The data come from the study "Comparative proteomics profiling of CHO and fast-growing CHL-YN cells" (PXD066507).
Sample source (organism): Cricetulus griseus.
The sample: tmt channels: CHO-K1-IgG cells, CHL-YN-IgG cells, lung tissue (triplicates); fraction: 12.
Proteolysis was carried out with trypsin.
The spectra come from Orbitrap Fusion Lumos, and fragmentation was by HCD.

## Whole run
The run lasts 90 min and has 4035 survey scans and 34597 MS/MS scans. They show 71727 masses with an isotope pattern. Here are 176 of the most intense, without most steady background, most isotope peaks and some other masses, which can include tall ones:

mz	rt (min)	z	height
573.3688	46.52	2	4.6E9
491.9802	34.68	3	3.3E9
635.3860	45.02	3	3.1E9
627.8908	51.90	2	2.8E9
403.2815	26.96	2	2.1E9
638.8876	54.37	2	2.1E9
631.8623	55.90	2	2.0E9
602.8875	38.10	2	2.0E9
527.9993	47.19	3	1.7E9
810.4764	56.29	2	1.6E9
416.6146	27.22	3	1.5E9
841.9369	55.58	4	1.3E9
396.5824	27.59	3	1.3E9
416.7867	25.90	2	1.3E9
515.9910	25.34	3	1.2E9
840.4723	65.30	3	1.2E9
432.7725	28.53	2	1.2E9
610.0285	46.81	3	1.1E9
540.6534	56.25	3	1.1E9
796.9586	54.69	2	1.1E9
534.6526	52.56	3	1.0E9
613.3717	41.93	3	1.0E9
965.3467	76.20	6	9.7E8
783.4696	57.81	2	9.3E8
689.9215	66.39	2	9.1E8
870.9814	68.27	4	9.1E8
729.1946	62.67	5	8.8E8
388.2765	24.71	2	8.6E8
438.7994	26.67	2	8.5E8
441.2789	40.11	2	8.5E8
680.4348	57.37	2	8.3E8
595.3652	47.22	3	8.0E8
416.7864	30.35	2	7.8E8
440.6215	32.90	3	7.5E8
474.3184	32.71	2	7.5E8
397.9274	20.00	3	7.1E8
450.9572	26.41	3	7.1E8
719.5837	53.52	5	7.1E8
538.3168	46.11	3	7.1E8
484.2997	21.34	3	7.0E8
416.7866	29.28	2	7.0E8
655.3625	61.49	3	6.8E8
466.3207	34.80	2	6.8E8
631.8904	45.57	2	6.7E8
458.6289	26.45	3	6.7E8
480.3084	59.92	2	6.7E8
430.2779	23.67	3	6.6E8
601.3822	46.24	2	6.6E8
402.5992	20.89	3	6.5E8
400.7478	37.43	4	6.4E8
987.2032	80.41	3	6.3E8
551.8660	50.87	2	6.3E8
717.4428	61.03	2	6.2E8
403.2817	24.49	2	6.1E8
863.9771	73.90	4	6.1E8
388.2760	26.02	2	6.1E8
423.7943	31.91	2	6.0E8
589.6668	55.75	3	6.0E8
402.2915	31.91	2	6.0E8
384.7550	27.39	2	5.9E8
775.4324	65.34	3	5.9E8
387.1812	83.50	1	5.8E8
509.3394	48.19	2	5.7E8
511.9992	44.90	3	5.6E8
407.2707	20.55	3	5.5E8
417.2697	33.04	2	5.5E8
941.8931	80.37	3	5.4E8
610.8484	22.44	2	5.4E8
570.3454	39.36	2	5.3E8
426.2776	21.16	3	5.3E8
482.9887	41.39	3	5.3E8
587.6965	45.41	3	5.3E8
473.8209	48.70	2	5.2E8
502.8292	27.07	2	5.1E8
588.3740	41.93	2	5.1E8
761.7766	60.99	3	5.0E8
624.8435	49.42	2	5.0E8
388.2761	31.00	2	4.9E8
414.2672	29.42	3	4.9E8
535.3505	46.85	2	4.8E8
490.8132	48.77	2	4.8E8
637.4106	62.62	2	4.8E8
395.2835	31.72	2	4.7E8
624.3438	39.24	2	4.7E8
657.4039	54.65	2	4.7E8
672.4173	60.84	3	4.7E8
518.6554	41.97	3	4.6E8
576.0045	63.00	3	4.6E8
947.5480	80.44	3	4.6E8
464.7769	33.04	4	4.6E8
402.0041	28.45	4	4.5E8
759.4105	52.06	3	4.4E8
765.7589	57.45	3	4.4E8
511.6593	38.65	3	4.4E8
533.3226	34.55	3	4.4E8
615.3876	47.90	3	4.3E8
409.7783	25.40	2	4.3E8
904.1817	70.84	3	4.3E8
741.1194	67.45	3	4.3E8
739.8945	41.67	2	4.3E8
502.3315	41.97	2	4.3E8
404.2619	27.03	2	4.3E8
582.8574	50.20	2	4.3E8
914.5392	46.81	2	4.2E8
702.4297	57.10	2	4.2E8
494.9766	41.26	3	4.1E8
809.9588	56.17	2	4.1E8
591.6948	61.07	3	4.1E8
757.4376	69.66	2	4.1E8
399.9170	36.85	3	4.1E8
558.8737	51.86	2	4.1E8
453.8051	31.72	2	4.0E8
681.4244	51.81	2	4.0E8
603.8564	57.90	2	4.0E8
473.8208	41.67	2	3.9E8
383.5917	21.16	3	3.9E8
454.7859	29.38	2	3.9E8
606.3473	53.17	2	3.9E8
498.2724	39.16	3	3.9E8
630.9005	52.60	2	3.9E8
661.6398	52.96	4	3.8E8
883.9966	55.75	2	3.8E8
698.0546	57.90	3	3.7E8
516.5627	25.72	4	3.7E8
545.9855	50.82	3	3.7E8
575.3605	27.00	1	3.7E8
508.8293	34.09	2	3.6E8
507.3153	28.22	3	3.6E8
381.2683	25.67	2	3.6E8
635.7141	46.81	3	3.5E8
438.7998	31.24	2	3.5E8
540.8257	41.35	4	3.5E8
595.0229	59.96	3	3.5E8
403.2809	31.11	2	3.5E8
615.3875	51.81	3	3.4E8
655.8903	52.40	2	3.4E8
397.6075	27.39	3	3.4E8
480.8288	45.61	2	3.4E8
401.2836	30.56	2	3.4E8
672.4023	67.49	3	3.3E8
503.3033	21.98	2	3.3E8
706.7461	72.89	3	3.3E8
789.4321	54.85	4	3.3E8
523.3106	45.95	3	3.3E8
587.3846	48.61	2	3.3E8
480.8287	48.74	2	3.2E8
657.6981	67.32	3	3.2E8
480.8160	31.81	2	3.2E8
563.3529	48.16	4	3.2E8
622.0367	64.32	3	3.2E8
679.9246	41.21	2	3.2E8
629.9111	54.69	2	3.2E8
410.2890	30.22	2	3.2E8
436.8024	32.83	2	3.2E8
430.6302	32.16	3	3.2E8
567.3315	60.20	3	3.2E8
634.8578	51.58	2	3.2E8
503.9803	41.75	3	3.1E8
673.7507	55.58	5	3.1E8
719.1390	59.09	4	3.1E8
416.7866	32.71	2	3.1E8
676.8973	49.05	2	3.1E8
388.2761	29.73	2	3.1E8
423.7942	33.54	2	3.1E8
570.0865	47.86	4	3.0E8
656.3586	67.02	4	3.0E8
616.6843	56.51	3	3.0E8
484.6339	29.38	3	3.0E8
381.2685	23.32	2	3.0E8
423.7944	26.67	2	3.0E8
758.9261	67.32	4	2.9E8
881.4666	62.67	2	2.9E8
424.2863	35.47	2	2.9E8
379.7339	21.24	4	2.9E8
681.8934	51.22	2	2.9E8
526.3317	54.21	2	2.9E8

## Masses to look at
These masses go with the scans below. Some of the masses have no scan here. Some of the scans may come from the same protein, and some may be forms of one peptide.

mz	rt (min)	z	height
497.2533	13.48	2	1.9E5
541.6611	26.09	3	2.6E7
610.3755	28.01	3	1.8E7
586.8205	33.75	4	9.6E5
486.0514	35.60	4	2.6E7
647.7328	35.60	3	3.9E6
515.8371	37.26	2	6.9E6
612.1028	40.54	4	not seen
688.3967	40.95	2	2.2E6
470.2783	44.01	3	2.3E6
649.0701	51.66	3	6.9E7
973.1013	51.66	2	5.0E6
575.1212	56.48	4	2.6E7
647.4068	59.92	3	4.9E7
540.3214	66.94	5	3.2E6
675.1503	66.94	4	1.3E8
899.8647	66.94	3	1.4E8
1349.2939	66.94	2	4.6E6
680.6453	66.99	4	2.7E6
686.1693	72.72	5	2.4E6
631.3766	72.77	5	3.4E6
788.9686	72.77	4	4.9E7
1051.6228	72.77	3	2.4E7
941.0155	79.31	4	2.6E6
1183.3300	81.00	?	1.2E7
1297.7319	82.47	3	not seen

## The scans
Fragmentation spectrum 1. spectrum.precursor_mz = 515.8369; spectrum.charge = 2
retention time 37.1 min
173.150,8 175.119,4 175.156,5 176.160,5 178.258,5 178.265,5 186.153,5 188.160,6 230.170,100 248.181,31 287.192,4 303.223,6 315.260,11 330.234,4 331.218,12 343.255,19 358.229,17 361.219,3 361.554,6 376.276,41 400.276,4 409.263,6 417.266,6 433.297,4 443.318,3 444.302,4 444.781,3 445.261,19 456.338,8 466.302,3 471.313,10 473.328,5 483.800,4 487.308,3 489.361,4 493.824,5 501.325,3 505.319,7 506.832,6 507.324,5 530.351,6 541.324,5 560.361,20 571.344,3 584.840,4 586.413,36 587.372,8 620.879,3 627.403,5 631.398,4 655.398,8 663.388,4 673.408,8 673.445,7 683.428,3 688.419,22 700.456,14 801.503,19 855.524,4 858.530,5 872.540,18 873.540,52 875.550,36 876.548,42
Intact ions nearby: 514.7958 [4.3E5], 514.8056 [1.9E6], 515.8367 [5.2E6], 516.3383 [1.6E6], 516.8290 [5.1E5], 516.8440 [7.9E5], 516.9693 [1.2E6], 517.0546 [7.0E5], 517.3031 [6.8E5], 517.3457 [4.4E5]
Peak assignments: no assignments
Proposed peptides: not identified

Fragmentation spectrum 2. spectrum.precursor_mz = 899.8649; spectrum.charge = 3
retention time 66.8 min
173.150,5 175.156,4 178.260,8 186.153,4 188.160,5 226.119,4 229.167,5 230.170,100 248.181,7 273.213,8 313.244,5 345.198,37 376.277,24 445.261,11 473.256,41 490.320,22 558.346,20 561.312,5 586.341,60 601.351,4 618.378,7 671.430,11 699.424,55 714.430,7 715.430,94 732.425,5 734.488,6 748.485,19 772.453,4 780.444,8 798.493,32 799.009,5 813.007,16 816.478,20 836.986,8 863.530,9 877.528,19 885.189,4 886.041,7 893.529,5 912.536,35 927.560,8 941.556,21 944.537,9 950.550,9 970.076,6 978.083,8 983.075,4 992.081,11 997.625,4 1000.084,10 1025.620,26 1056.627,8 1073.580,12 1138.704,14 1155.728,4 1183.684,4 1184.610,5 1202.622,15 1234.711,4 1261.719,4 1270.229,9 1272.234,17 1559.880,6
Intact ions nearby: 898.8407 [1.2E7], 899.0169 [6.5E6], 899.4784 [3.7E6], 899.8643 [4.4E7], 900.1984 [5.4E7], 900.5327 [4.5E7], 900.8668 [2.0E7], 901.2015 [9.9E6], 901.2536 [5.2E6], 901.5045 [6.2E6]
Peak assignments:
376.277,y1
490.320,y2
618.378,y3
715.430,y4
816.478,y5
944.537,y6
1073.580,y7
1202.622,y8
1559.880,y9
780.444,y9²⁺
836.986,y10²⁺
893.529,y11²⁺
950.550,y12²⁺
1000.084,y13²⁺
1056.627,y14²⁺
345.198,b1
473.256,b2
586.341,b3
699.424,b4
798.493,b5
912.536,b6
1025.620,b7
1138.704,b8
748.485,b9²⁺
813.007,b10²⁺
877.528,b11²⁺
941.556,b12²⁺
992.081,b13²⁺
601.351,y3-NH3
1184.610,y8-H2O
983.075,b13-H2O²⁺
445.261,a2
558.346,a3
671.430,a4
997.625,a7
226.119,int. PQ
230.170,cleaved tag
Proposed peptides: {"[TMT6plex]-DQLIVNLLK[TMT6plex]EEQTPQNK[TMT6plex]": "99%"}

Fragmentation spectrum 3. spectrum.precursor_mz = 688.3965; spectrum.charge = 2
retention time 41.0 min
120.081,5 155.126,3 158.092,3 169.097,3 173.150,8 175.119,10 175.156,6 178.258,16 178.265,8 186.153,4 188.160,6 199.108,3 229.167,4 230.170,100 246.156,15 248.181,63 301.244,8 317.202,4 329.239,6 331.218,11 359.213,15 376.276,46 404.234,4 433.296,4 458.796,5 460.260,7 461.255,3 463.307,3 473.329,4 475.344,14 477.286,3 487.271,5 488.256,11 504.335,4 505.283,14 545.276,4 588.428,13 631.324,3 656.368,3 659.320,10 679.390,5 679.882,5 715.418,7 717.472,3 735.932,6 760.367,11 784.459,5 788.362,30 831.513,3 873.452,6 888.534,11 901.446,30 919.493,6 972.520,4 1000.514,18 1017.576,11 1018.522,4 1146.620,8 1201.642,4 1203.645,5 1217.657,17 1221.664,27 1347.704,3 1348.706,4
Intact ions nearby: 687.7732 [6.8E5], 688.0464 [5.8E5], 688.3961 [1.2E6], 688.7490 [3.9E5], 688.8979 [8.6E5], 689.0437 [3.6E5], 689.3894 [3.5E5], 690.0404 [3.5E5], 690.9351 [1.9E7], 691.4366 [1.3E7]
Peak assignments:
376.276,y1
475.344,y2
588.428,y3
717.472,y4
831.513,y5
888.534,y6
1017.576,y7
359.213,b1
488.256,b2
545.276,b3
659.320,b4
788.362,b5
901.446,b6
1000.514,b7
331.218,a1
460.260,a2
631.324,a4
760.367,a5
873.452,a6
972.520,a7
679.390,precursor-H2O²⁺
679.882,precursor-NH3²⁺
230.170,cleaved tag
Proposed peptides: {"[TMT6plex]-EEGNELVK[TMT6plex]": "99%"}

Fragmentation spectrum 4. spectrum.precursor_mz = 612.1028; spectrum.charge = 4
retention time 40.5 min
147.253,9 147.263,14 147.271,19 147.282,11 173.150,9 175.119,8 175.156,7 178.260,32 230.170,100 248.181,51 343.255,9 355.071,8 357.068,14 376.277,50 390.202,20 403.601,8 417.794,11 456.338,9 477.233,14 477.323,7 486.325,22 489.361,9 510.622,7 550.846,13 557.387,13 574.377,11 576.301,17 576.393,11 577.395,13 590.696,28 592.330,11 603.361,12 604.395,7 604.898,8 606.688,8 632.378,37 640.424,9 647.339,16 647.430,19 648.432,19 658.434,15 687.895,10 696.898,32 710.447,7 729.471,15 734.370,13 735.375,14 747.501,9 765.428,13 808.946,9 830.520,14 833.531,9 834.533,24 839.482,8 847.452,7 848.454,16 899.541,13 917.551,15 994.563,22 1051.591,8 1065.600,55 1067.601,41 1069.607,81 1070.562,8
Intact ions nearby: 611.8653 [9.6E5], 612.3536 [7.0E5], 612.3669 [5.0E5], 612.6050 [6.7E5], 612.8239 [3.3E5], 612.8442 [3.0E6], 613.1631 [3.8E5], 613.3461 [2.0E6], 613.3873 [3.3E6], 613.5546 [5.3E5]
Peak assignments: no assignments
Proposed peptides: not identified
Seems to contain ions of: [TMT6plex]-C[Carbamidomethyl]SVASIK[TMT6plex] (2+), giving y1 376.277, b2 477.233, y2 489.361, b3 576.301, y3 576.393, b4 647.339, y4 647.430, b5 734.370, y6 833.531, b6 847.452

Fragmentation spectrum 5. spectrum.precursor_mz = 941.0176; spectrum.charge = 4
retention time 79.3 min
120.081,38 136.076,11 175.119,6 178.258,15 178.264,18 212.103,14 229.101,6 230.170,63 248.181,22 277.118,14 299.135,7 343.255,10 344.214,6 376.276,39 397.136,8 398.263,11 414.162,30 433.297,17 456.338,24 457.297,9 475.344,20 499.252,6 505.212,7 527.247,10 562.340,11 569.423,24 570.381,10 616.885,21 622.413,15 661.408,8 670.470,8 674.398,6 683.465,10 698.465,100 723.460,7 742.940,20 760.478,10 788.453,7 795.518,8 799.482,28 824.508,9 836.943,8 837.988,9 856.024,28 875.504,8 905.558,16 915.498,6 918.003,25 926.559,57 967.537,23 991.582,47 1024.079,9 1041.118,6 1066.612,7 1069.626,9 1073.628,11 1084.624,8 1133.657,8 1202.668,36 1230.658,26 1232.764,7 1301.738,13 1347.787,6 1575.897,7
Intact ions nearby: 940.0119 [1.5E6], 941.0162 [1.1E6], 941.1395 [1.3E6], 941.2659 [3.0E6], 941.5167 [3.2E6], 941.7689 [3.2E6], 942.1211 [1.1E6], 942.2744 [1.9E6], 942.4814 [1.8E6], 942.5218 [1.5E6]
Peak assignments:
376.276,y1
433.297,y2
562.340,y3
661.408,y4
760.478,y5
875.504,y6
1232.764,y7
616.885,y7²⁺
1347.787,y8
674.398,y8²⁺
1575.897,y10
788.453,y10²⁺
837.988,y11²⁺
918.003,y12²⁺
967.537,y13²⁺
1024.079,y14²⁺
1230.658,y18²⁺
343.255,b1
456.338,b2
569.423,b3
698.465,b4
795.518,b5
926.559,b6
1073.628,b7
1202.668,b8
1301.738,b9
670.470,a4
212.103,int. PN
229.101,int. PM
277.118,int. FE
299.135,int. PNS
414.162,int. PNSD
505.212,int. EPMF
527.247,int. PNSDI
120.081,immonium F
230.170,cleaved tag
Proposed peptides: {"[TMT6plex]-LLLEPMFEVPNSDIVC[Carbamidomethyl]VEVDK[TMT6plex]DVVEGK[TMT6plex]": "99%"}

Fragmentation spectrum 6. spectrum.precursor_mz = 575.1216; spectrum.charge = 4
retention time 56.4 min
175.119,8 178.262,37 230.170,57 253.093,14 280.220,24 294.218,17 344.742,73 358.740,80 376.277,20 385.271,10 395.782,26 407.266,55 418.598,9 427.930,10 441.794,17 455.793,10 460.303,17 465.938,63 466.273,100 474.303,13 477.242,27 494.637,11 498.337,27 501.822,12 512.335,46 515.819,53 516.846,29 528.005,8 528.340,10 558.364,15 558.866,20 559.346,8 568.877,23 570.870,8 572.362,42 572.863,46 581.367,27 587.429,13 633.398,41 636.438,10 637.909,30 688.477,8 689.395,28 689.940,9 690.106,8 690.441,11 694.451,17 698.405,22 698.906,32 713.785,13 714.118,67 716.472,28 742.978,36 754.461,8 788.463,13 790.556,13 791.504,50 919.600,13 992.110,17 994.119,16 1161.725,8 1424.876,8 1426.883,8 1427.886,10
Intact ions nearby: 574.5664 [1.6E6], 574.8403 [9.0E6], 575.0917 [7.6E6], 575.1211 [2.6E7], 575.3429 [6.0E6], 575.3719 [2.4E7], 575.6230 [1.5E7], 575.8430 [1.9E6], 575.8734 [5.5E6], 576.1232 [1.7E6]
Peak assignments:
376.277,y1
790.556,y3
395.782,y3²⁺
919.600,y4
460.303,y4²⁺
516.846,y5²⁺
1161.725,y6
581.367,y6²⁺
637.909,y7²⁺
694.451,y8²⁺
742.978,y9²⁺
791.504,y10²⁺
528.005,y10³⁺
587.429,b1
294.218,b1²⁺
716.472,b2
358.740,b2²⁺
407.266,b3²⁺
455.793,b4²⁺
512.335,b5²⁺
568.877,b6²⁺
633.398,b7²⁺
689.940,b8²⁺
754.461,b9²⁺
572.362,y6-H2O²⁺
688.477,a2
570.870,precursor-NH3⁴⁺
230.170,cleaved tag
528.340,y10³⁺+i
572.863,y6-H2O²⁺+i
690.441,b8²⁺+i
Proposed peptides: {"[TMT6plex]-K[TMT6plex]EPPLLELEGK[TMT6plex]K[TMT6plex]": "99%"}

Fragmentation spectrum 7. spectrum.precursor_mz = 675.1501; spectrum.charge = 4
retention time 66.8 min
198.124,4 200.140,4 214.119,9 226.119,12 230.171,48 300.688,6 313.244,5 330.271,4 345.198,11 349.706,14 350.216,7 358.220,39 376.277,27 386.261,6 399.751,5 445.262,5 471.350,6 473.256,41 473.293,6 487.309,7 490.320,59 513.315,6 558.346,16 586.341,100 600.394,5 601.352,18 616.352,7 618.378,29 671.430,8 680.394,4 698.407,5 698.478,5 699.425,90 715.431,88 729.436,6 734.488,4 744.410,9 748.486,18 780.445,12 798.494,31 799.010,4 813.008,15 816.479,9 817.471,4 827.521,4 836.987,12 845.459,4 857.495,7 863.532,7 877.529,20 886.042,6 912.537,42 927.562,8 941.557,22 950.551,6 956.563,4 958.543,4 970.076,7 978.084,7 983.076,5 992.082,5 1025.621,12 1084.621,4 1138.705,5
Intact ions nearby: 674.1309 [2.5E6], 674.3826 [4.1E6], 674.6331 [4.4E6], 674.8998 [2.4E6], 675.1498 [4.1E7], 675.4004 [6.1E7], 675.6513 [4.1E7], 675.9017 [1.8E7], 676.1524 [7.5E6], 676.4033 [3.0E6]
Same neutral mass as scan 2, in a different charge state and at about the same time. Recurring here: scan 2's y1, y2, y3, y4, y5, y9²⁺, y10²⁺ and y12²⁺.
Peak assignments:
376.277,y1
490.320,y2
618.378,y3
715.431,y4
358.220,y4²⁺
816.479,y5
780.445,y9²⁺
836.987,y10²⁺
950.551,y12²⁺
345.198,b1
473.256,b2
586.341,b3
699.425,b4
798.494,b5
912.537,b6
1025.621,b7
1138.705,b8
748.486,b9²⁺
813.008,b10²⁺
877.529,b11²⁺
941.557,b12²⁺
992.082,b13²⁺
473.293,y2-NH3
601.352,y3-NH3
698.407,y4-NH3
349.706,y4-NH3²⁺
983.076,b13-H2O²⁺
445.262,a2
558.346,a3
671.430,a4
198.124,int. PQ-CO
214.119,int. VN
226.119,int. PQ
471.350,int. LK[TMT6plex]
487.309,int. K[TMT6plex]E
600.394,int. LK[TMT6plex]E
616.352,int. K[TMT6plex]EE
698.478,int. NLLK[TMT6plex]
729.436,int. LK[TMT6plex]EE
744.410,int. K[TMT6plex]EEQ
230.171,cleaved tag
Proposed peptides: {"[TMT6plex]-DQLIVNLLK[TMT6plex]EEQTPQNK[TMT6plex]": "99%"}

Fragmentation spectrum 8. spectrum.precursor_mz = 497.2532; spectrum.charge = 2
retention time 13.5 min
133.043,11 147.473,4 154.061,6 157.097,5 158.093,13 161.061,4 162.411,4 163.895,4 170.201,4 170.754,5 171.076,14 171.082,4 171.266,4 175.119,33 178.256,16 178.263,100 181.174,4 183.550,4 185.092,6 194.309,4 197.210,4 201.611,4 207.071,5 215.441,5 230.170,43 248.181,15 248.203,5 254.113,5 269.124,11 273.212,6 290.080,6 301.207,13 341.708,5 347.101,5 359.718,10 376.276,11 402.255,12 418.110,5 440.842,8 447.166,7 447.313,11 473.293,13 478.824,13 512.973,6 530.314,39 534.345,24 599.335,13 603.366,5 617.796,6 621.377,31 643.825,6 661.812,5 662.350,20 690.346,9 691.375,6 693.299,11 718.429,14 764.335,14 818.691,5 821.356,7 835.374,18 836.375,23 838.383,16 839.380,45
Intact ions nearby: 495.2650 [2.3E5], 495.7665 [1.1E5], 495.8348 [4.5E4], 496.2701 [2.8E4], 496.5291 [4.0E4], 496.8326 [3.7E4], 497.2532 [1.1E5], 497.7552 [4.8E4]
Peak assignments:
175.119,y1
693.299,y6
301.207,b1
402.255,b2
473.293,b3
530.314,b4
690.346,b5
158.093,y1-NH3
447.166,y3-NH3
273.212,a1
662.350,a5
133.043,immonium C(cam)
230.170,cleaved tag
Proposed peptides: {"[TMT6plex]-ATAGC[Carbamidomethyl]ER": "80%", "another sequence or form": "20%"}

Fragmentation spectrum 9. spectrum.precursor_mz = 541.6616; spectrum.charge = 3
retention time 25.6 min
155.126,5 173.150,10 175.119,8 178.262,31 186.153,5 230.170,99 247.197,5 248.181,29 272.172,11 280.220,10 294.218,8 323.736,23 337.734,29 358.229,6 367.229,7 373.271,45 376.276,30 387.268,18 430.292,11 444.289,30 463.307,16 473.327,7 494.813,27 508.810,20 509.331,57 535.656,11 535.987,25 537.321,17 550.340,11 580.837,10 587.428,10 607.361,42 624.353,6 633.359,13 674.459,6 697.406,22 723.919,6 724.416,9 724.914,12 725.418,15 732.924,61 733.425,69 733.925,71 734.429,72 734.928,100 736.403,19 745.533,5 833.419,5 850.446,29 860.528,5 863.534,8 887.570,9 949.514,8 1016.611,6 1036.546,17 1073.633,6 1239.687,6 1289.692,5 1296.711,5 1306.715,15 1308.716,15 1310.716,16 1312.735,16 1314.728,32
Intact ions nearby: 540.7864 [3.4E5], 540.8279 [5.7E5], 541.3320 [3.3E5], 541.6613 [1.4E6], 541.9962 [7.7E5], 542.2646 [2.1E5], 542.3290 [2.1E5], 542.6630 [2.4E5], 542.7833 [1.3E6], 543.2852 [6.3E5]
Peak assignments:
376.276,y1
463.307,y2
550.340,y3
607.361,y4
736.403,y5
850.446,y6
949.514,y7
1036.546,y8
587.428,b1
294.218,b1²⁺
674.459,b2
337.734,b2²⁺
387.268,b3²⁺
887.570,b4
444.289,b4²⁺
1016.611,b5
508.810,b5²⁺
1073.633,b6
537.321,b6²⁺
580.837,b7²⁺
624.353,b8²⁺
833.419,y6-NH3
745.533,a3
535.656,precursor-H2O³⁺
535.987,precursor-NH3³⁺
230.170,cleaved tag
Proposed peptides: {"[TMT6plex]-K[TMT6plex]SVNEGSSK[TMT6plex]": "99%"}

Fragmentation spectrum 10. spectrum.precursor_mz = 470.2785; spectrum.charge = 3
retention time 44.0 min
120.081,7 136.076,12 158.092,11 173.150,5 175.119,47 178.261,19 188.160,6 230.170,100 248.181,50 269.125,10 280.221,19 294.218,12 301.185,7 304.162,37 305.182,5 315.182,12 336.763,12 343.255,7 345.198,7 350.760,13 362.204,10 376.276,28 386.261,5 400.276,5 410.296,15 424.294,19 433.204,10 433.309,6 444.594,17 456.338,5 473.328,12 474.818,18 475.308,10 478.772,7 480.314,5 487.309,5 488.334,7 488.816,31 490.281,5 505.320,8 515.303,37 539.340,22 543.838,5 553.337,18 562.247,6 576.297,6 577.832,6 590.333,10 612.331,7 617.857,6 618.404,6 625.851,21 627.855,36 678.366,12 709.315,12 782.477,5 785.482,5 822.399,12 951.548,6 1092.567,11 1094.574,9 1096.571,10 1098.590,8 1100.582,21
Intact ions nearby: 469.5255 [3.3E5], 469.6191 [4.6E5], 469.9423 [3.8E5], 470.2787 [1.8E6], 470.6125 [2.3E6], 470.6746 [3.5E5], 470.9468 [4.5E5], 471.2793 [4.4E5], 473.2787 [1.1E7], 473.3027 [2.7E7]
Peak assignments:
175.119,y1
304.162,y2
433.204,y3
562.247,y4
709.315,y5
822.399,y6
294.218,b1²⁺
350.760,b2²⁺
424.294,b3²⁺
488.816,b4²⁺
553.337,b5²⁺
617.857,b6²⁺
158.092,y1-NH3
120.081,immonium F
230.170,cleaved tag
Proposed peptides: {"[TMT6plex]-K[TMT6plex]LFEEER": "99%"}

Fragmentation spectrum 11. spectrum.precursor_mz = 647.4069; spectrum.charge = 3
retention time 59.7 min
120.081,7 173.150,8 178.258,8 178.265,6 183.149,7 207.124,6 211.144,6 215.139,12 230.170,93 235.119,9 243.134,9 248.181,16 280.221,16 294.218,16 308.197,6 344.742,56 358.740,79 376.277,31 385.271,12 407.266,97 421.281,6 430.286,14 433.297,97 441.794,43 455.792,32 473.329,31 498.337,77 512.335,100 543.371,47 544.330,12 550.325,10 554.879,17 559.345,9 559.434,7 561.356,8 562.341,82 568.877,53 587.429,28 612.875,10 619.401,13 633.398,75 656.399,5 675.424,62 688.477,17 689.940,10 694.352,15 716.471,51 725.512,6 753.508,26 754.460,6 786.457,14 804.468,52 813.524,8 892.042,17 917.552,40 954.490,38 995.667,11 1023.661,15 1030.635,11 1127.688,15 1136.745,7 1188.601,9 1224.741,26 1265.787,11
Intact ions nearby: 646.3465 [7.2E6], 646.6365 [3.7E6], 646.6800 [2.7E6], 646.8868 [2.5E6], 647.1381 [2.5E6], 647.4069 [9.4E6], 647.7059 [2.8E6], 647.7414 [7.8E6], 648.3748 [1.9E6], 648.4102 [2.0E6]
Against scan 6, this peptide measures about 357.26 Da lighter. Recurring here: that scan's b3²⁺, b4²⁺, b5²⁺, b6²⁺, b7²⁺, b8²⁺, b9²⁺ and y1. Shifted by that mass, divided by the ion's charge: that scan's y3 to 433.297 (y2 here), y4 to 562.341 (y3 here), y6 to 804.468 (y5 here), y10²⁺ to 612.875 (y9²⁺ here).
Peak assignments:
376.277,y1
433.297,y2
562.341,y3
675.424,y4
804.468,y5
917.552,y6
1030.635,y7
1127.688,y8
1224.741,y9
612.875,y9²⁺
587.429,b1
294.218,b1²⁺
716.471,b2
358.740,b2²⁺
813.524,b3
407.266,b3²⁺
455.792,b4²⁺
1023.661,b5
512.335,b5²⁺
1136.745,b6
568.877,b6²⁺
1265.787,b7
633.398,b7²⁺
689.940,b8²⁺
754.460,b9²⁺
544.330,y3-H2O
786.457,y5-H2O
559.434,a1
688.477,a2
995.667,a5
183.149,int. PL-CO
211.144,int. PL
215.139,int. LE-CO
243.134,int. LE
308.197,int. PPL
421.281,int. PPLL
550.325,int. PPLLE
230.170,cleaved tag
Proposed peptides: {"[TMT6plex]-K[TMT6plex]EPPLLELEGK[TMT6plex]": "99%"}

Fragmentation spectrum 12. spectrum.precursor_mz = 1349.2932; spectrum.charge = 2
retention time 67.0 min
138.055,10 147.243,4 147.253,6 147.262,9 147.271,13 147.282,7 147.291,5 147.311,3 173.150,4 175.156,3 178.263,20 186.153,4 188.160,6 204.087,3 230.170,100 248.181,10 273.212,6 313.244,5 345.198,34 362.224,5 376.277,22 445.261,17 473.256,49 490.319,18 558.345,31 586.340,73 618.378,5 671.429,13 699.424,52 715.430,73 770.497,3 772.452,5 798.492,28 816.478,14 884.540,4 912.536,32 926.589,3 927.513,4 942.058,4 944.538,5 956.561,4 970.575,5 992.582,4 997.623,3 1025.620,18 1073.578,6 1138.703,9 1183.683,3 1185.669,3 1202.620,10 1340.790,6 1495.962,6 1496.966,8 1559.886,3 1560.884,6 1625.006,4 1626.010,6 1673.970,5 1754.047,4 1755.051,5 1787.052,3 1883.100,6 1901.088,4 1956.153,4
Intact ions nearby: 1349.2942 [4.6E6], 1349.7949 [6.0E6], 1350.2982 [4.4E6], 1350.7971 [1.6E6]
The same neutral mass as scan 7, at another charge and at about the same time. Recurring here: that scan's b6, b7, b8, y1, y2, y3, y4 and y5.
Peak assignments:
376.277,y1
490.319,y2
618.378,y3
715.430,y4
816.478,y5
944.538,y6
1073.578,y7
1202.620,y8
1559.886,y9
345.198,b1
473.256,b2
586.340,b3
699.424,b4
798.492,b5
912.536,b6
1025.620,b7
1138.703,b8
1495.962,b9
1625.006,b10
1754.047,b11
927.513,y6-NH3
445.261,a2
558.345,a3
671.429,a4
770.497,a5
884.540,a6
997.623,a7
1340.790,precursor-NH3²⁺
230.170,cleaved tag
1496.966,b9+i
1560.884,y9+i
1626.010,b10+i
1755.051,b11+i
Proposed peptides: {"[TMT6plex]-DQLIVNLLK[TMT6plex]EEQTPQNK[TMT6plex]": "99%"}

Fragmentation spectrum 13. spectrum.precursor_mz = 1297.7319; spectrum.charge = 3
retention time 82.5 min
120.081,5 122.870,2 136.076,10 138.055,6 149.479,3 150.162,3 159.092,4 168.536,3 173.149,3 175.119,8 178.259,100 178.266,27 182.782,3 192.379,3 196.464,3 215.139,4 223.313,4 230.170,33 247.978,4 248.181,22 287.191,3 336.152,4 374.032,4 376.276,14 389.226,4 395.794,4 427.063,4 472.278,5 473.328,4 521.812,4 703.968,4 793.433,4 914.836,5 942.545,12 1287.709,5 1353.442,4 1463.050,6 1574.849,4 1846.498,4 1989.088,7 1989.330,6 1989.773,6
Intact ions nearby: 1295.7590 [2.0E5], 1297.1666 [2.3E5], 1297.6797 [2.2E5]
Peak assignments: no assignments
Proposed peptides: unassigned

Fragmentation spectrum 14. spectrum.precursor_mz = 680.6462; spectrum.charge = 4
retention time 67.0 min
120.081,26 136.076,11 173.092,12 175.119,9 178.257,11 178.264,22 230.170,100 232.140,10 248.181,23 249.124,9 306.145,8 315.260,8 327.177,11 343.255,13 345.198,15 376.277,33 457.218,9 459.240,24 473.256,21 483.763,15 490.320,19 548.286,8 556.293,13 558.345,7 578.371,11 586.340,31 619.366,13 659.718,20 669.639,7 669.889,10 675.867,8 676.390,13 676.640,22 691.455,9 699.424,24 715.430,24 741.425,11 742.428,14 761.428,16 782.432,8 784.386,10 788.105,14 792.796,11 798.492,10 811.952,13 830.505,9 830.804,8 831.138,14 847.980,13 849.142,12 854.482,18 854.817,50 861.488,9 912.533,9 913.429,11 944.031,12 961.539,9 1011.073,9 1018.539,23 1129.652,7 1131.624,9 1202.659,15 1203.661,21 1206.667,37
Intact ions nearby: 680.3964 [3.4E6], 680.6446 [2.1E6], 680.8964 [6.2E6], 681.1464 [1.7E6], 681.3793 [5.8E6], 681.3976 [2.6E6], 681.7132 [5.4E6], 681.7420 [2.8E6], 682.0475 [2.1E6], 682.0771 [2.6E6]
Against scan 2, the neutral mass is about 21.98 Da heavier. Shared peaks include scan 2's b2, b3, b4, b5, b6, y1, y2 and y4. Moved by the same mass, divided by the ion's charge: scan 2's y10²⁺ to 847.980, y12²⁺ to 961.539, y13²⁺ to 1011.073.
Peak assignments:
376.277,y1
490.320,y2
715.430,y4
548.286,y7²⁺
847.980,y10²⁺
961.539,y12²⁺
1011.073,y13²⁺
345.198,b1
473.256,b2
586.340,b3
699.424,b4
798.492,b5
912.533,b6
782.432,y9-H2O²⁺
944.031,b12-NH3²⁺
558.345,a3
676.390,precursor-NH3⁴⁺
230.170,cleaved tag
676.640,precursor-NH3⁴⁺+i
Proposed peptides: {"[TMT6plex]-DQLIVNLLK[TMT6plex]EEQTPQNK[TMT6plex] plus a sodium ion in place of a proton (+21.982 Da), site not determined": "90%"}

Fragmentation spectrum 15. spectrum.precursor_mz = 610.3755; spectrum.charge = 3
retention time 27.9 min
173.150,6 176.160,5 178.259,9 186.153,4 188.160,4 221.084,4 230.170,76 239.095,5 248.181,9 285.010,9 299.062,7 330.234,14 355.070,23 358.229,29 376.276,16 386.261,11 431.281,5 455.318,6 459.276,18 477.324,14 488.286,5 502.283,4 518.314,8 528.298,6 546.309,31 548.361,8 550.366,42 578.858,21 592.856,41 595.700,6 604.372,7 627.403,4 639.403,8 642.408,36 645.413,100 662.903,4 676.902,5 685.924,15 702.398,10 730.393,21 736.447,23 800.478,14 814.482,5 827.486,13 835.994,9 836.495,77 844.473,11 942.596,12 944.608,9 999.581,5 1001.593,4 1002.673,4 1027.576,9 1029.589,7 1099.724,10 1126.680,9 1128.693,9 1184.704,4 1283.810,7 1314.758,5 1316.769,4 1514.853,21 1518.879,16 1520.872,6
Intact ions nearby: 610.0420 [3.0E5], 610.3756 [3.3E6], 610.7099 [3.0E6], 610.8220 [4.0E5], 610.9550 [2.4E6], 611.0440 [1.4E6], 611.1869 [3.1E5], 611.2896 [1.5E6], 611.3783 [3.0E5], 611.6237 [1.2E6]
Peak assignments:
376.276,y1
477.324,y2
548.361,y3
645.413,y4
1002.673,y5
1099.724,y6
550.366,y6²⁺
1283.810,y8
642.408,y8²⁺
685.924,y9²⁺
736.447,y10²⁺
358.229,b1
459.276,b2
546.309,b3
730.393,b5
1184.704,b7
592.856,b7²⁺
676.902,b9²⁺
627.403,y4-H2O
528.298,b3-H2O
330.234,a1
431.281,a2
518.314,a3
702.398,a5
604.372,precursor-H2O³⁺
455.318,int. PK[TMT6plex]
639.403,int. PSPK[TMT6plex]
230.170,cleaved tag
Proposed peptides: {"[TMT6plex]-QTSPSPK[TMT6plex]PATK[TMT6plex]": "99%"}

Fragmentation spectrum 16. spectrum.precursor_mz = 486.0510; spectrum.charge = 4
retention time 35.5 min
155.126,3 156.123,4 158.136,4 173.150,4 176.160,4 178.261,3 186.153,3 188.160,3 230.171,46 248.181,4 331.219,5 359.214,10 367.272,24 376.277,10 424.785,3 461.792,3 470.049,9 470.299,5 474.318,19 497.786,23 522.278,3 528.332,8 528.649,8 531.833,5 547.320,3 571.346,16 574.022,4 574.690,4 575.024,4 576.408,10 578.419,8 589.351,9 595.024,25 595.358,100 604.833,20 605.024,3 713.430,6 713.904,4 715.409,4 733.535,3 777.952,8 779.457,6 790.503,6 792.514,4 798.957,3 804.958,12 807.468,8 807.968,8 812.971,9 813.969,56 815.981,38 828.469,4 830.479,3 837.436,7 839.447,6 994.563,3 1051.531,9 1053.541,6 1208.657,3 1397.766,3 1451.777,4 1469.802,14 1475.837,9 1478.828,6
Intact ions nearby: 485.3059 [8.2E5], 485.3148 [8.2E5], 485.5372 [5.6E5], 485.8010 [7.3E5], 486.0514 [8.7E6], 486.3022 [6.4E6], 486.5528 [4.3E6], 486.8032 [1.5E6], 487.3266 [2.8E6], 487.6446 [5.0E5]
Peak assignments:
376.277,y1
733.535,y2
367.272,y2²⁺
424.785,y3²⁺
474.318,y4²⁺
531.833,y5²⁺
528.332,y7³⁺
359.214,b1
522.278,b2
994.563,b4
497.786,b4²⁺
547.320,b5²⁺
1208.657,b6
604.833,b6²⁺
331.219,a1
230.171,cleaved tag
Proposed peptides: {"[TMT6plex]-EYK[TMT6plex]DVDK[TMT6plex]K[TMT6plex]": "99%"}

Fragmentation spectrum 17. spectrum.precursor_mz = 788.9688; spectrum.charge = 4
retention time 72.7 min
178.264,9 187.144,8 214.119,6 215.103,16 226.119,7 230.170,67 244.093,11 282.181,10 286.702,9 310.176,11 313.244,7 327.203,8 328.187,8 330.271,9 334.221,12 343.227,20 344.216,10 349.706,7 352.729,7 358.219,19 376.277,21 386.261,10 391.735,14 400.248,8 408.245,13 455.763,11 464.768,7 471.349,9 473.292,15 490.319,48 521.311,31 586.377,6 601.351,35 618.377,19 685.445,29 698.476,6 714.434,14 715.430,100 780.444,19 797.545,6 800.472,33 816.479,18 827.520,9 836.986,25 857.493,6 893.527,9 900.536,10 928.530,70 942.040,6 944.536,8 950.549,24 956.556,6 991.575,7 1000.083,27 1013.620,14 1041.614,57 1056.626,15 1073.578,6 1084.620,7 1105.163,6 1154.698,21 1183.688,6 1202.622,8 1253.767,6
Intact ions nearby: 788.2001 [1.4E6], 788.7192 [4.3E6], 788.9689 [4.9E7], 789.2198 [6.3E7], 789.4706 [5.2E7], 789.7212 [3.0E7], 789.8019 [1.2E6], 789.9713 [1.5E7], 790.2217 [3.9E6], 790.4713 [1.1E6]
Compared with scan 2, the neutral mass is about 455.27 Da heavier. Recurring here: scan 2's y7, y8, y9²⁺, y10²⁺, y11²⁺, y12²⁺, y13²⁺ and y14²⁺. Moved by the same mass: that scan's b1 to 800.472 (b5 here), b2 to 928.530 (b6 here), b3 to 1041.614 (b7 here), b4 to 1154.698 (b8 here), b5 to 1253.767 (b9 here).
Peak assignments:
376.277,y1
490.319,y2
618.377,y3
715.430,y4
358.219,y4²⁺
816.479,y5
944.536,y6
1073.578,y7
1202.622,y8
780.444,y9²⁺
836.986,y10²⁺
893.527,y11²⁺
950.549,y12²⁺
1000.083,y13²⁺
1056.626,y14²⁺
215.103,b2
328.187,b3
685.445,b4
343.227,b4²⁺
800.472,b5
928.530,b6
464.768,b6²⁺
1041.614,b7
521.311,b7²⁺
1154.698,b8
1253.767,b9
1105.163,b15²⁺
473.292,y2-NH3
601.351,y3-NH3
349.706,y4-NH3²⁺
942.040,y12-NH3²⁺
991.575,y13-NH3²⁺
310.176,b3-H2O
334.221,b4-H2O²⁺
391.735,b5-H2O²⁺
455.763,b6-H2O²⁺
900.536,a6
1013.620,a7
214.119,int. VN
226.119,int. PQ
244.093,int. DQ
327.203,int. IVN
471.349,int. LK[TMT6plex]
586.377,int. LK[TMT6plex]D
698.476,int. NLLK[TMT6plex]
714.434,int. LK[TMT6plex]DQ
230.170,cleaved tag
Proposed peptides: {"[Acetyl]-ATLK[TMT6plex]DQLIVNLLK[TMT6plex]EEQTPQNK[TMT6plex]": "99%"}

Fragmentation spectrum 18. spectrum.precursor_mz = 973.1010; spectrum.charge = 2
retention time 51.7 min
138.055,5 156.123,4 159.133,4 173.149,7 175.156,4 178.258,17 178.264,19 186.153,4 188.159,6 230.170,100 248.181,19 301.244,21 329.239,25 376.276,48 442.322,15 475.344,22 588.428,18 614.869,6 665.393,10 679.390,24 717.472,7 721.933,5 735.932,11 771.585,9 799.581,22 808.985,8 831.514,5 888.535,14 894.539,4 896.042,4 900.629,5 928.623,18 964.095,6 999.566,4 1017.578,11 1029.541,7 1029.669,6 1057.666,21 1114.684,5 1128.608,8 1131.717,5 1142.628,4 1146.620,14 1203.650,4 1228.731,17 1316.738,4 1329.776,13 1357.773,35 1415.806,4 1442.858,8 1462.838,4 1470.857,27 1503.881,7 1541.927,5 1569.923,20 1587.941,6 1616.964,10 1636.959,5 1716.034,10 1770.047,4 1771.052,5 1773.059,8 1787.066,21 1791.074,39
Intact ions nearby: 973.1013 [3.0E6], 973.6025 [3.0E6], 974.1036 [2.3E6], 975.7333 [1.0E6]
Relative to scan 3, the neutral mass is about 569.41 Da heavier. Shared peaks include that scan's y1, y2, y3, y4, y5, y6 and y7. Shifted by that mass: scan 3's b1 to 928.623 (b4 here), b2 to 1057.666 (b5 here), b3 to 1114.684 (b6 here), b4 to 1228.731 (b7 here), b5 to 1357.773 (b8 here).
Peak assignments:
376.276,y1
475.344,y2
588.428,y3
717.472,y4
831.514,y5
888.535,y6
1017.578,y7
1146.620,y8
1503.881,y9
1616.964,y10
808.985,y10²⁺
329.239,b1
442.322,b2
799.581,b3
928.623,b4
1057.666,b5
1114.684,b6
1228.731,b7
614.869,b7²⁺
1357.773,b8
679.390,b8²⁺
1470.857,b9
735.932,b9²⁺
1569.923,b10
999.566,y7-H2O
1128.608,y8-H2O
301.244,a1
771.585,a3
900.629,a4
1029.669,a5
1329.776,a8
1442.858,a9
1541.927,a10
964.095,precursor-H2O²⁺
230.170,cleaved tag
Proposed peptides: {"[TMT6plex]-VLK[TMT6plex]EEGNELVK[TMT6plex]": "99%"}

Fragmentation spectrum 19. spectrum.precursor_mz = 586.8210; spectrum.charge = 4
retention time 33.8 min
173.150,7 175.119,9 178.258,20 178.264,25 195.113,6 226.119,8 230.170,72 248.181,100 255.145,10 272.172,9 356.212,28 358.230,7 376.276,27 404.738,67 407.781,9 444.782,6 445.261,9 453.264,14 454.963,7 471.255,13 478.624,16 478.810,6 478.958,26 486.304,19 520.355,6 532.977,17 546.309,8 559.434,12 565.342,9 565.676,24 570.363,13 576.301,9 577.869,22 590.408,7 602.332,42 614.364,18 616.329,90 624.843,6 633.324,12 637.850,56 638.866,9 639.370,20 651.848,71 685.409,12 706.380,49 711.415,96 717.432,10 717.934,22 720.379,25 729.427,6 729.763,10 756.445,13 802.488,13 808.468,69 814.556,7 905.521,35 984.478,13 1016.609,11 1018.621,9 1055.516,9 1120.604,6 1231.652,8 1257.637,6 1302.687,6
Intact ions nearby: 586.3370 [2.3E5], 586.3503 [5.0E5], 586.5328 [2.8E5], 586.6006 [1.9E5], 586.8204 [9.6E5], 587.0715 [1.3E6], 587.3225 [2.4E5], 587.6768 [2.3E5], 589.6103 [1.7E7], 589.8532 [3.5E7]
Peak assignments: no assignments
Proposed peptides: no peptide assigned

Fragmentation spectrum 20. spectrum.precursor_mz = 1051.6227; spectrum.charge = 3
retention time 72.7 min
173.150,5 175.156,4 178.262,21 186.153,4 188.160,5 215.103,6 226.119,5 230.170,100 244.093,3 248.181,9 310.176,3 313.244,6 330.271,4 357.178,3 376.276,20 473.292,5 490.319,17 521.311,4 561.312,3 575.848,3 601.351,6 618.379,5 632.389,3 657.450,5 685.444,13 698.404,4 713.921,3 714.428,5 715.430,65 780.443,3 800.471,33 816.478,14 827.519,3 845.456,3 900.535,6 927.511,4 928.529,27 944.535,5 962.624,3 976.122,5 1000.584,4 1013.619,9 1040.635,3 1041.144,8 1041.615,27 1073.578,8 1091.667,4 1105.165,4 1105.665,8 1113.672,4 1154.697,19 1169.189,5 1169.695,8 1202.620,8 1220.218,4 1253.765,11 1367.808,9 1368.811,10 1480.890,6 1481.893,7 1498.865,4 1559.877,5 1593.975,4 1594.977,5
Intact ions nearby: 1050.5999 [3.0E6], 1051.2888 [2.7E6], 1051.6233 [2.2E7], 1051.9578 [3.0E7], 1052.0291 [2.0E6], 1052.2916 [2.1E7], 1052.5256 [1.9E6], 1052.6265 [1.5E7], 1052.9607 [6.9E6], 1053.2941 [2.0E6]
Same neutral mass as scan 17, at another charge and at about the same time. Shared peaks include that scan's y2, y3, y4, y5, y6, y7, y8 and y9²⁺.
Peak assignments:
376.276,y1
490.319,y2
618.379,y3
715.430,y4
816.478,y5
944.535,y6
1073.578,y7
1202.620,y8
1559.877,y9
780.443,y9²⁺
215.103,b2
685.444,b4
800.471,b5
928.529,b6
1041.615,b7
521.311,b7²⁺
1154.697,b8
1253.765,b9
1367.808,b10
1480.890,b11
1593.975,b12
976.122,b13²⁺
1040.635,b14²⁺
1105.165,b15²⁺
1169.189,b16²⁺
473.292,y2-NH3
601.351,y3-NH3
698.404,y4-NH3
927.511,y6-NH3
310.176,b3-H2O
657.450,a4
900.535,a6
1013.619,a7
226.119,int. PQ
244.093,int. DQ
357.178,int. DQL
230.170,cleaved tag
1105.665,b15²⁺+i
1169.695,b16²⁺+i
1368.811,b10+i
1481.893,b11+i
1594.977,b12+i
Proposed peptides: {"[Acetyl]-ATLK[TMT6plex]DQLIVNLLK[TMT6plex]EEQTPQNK[TMT6plex]": "99%"}

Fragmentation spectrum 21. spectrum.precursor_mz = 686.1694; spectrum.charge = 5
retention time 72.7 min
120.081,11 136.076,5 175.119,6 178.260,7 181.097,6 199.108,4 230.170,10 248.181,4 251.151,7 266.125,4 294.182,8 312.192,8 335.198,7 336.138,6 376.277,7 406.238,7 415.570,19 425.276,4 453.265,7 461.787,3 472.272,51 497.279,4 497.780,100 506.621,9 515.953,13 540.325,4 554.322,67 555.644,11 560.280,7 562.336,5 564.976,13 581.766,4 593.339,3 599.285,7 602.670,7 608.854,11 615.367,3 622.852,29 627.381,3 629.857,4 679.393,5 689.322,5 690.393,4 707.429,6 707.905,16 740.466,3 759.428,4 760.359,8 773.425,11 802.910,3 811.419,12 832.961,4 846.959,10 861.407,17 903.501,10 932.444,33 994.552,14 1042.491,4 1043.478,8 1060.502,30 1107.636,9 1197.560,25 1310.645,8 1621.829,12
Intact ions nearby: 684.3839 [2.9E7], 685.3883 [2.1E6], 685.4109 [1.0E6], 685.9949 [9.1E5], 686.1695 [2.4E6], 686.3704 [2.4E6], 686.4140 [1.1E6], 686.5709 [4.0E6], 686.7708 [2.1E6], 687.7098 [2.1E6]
Peak assignments:
175.119,y1
560.280,y4
689.322,y5
760.359,y6
861.407,y7
932.444,y8
1060.502,y9
1197.560,y10
599.285,y10²⁺
1310.645,y11
1621.829,y14
811.419,y14²⁺
335.198,b4²⁺
994.552,b7
497.780,b7²⁺
1107.636,b8
554.322,b8²⁺
622.852,b9²⁺
415.570,b9³⁺
679.393,b10²⁺
453.265,b10³⁺
707.905,b11²⁺
472.272,b11³⁺
773.425,b12²⁺
515.953,b12³⁺
846.959,b13²⁺
564.976,b13³⁺
903.501,b14²⁺
602.670,b14³⁺
1042.491,y9-H2O
1043.478,y9-NH3
802.910,y14-NH3²⁺
181.097,int. PT-H2O
199.108,int. PT
251.151,int. LH
266.125,int. HQ
294.182,int. LPT-H2O
312.192,int. LPT
336.138,int. GMF
425.276,int. LPTL
562.336,int. PTLLH
690.393,int. PTLLHQ
120.081,immonium F
230.170,cleaved tag
Proposed peptides: {"[TMT6plex]-GRPEPLDLHLGMFLPTLLHQATAEQQER": "99%"}

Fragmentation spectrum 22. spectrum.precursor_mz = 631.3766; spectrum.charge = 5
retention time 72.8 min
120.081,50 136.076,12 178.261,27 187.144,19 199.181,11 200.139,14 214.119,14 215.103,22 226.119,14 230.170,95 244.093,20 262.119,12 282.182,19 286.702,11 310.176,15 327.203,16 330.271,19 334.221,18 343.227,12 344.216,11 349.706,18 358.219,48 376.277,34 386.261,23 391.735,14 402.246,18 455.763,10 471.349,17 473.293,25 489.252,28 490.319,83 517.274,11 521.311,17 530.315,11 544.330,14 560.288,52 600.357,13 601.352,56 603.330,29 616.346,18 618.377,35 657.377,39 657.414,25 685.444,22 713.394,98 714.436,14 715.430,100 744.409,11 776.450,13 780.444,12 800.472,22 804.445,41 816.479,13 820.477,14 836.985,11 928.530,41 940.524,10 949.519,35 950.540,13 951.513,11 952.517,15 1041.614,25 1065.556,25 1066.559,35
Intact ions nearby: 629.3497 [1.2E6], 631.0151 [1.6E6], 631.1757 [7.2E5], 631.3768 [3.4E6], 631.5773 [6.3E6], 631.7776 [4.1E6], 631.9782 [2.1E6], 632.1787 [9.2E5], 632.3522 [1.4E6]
The same neutral mass as scan 20, in a different charge state and at about the same time. Recurring here: scan 20's b7, b7²⁺, y1, y2, y3, y4, y5 and y9²⁺.
Peak assignments:
376.277,y1
490.319,y2
618.377,y3
715.430,y4
358.219,y4²⁺
816.479,y5
780.444,y9²⁺
836.985,y10²⁺
215.103,b2
685.444,b4
343.227,b4²⁺
800.472,b5
928.530,b6
1041.614,b7
521.311,b7²⁺
473.293,y2-NH3
601.352,y3-NH3
349.706,y4-NH3²⁺
310.176,b3-H2O
334.221,b4-H2O²⁺
391.735,b5-H2O²⁺
455.763,b6-H2O²⁺
214.119,int. VN
226.119,int. PQ
244.093,int. DQ
327.203,int. IVN
471.349,int. LK[TMT6plex]
714.436,int. LK[TMT6plex]DQ
744.409,int. K[TMT6plex]EEQ
230.170,cleaved tag
Proposed peptides: {"[Acetyl]-ATLK[TMT6plex]DQLIVNLLK[TMT6plex]EEQTPQNK[TMT6plex]": "99%"}

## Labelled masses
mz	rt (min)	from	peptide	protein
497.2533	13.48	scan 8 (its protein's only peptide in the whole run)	[TMT6plex]-ATAGC[Carbamidomethyl]ER (uncertain)	Irx5, if the peptide is right (rests on one peptide)
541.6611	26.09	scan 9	[TMT6plex]-K[TMT6plex]SVNEGSSK[TMT6plex]	Clpx
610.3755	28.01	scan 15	[TMT6plex]-QTSPSPK[TMT6plex]PATK[TMT6plex]	Cap1
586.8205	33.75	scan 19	unlabelled	-
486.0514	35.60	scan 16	[TMT6plex]-EYK[TMT6plex]DVDK[TMT6plex]K[TMT6plex]	Cap1
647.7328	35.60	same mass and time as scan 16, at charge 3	[TMT6plex]-EYK[TMT6plex]DVDK[TMT6plex]K[TMT6plex]	Cap1
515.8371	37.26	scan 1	unlabelled	-
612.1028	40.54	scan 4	unlabelled	-
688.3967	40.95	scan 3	[TMT6plex]-EEGNELVK[TMT6plex]	Tomm34
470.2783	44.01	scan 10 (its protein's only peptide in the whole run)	[TMT6plex]-K[TMT6plex]LFEEER	Mrpl9 (rests on one peptide)
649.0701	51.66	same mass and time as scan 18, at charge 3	[TMT6plex]-VLK[TMT6plex]EEGNELVK[TMT6plex]	Tomm34
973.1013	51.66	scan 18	[TMT6plex]-VLK[TMT6plex]EEGNELVK[TMT6plex]	Tomm34
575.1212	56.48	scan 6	[TMT6plex]-K[TMT6plex]EPPLLELEGK[TMT6plex]K[TMT6plex]	Cap1
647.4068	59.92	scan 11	[TMT6plex]-K[TMT6plex]EPPLLELEGK[TMT6plex]	Cap1
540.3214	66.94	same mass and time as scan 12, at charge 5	[TMT6plex]-DQLIVNLLK[TMT6plex]EEQTPQNK[TMT6plex]	L-lactate dehydrogenase (G3I255)
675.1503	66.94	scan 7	[TMT6plex]-DQLIVNLLK[TMT6plex]EEQTPQNK[TMT6plex]	L-lactate dehydrogenase (G3I255)
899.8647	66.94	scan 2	[TMT6plex]-DQLIVNLLK[TMT6plex]EEQTPQNK[TMT6plex]	L-lactate dehydrogenase (G3I255)
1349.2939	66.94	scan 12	[TMT6plex]-DQLIVNLLK[TMT6plex]EEQTPQNK[TMT6plex]	L-lactate dehydrogenase (G3I255)
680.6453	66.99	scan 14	[TMT6plex]-DQLIVNLLK[TMT6plex]EEQTPQNK[TMT6plex] with a sodium ion in place of a proton (+21.982 Da) (unlocalised)	L-lactate dehydrogenase (G3I255)
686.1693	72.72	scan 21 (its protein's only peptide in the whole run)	[TMT6plex]-GRPEPLDLHLGMFLPTLLHQATAEQQER	Acox1 (rests on one peptide)
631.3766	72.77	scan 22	[Acetyl]-ATLK[TMT6plex]DQLIVNLLK[TMT6plex]EEQTPQNK[TMT6plex]	L-lactate dehydrogenase (G3I255)
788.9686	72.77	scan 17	[Acetyl]-ATLK[TMT6plex]DQLIVNLLK[TMT6plex]EEQTPQNK[TMT6plex]	L-lactate dehydrogenase (G3I255)
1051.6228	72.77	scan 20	[Acetyl]-ATLK[TMT6plex]DQLIVNLLK[TMT6plex]EEQTPQNK[TMT6plex]	L-lactate dehydrogenase (G3I255)
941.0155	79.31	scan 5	[TMT6plex]-LLLEPMFEVPNSDIVC[Carbamidomethyl]VEVDK[TMT6plex]DVVEGK[TMT6plex]	Clpx
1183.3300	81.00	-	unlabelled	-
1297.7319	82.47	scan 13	unlabelled	-

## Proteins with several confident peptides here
- Scans 2, 7, 12, 14, 17, 20 and 22: 2 peptides of L-lactate dehydrogenase (I79_017480, G3I255). These scans cover residues 31-51 of its 382 residues.
- Scans 3 and 18: 2 peptides of Mitochondrial import receptor subunit TOM34 (Tomm34, A0A3L7HDR5). These scans cover residues 193-203 of its 307 residues.
- Scans 5 and 9: 2 peptides of ATP-dependent clpX-like chaperone, mitochondrial (Clpx, A0A8C2QM19). These scans cover residues 81-89 and 571-597 of its 633 residues.
- Scans 6, 11, 15 and 16: 4 peptides of Adenylyl cyclase-associated protein (Cap1, G3HN88). These scans cover residues 170-177 and 305-327 of its 474 residues.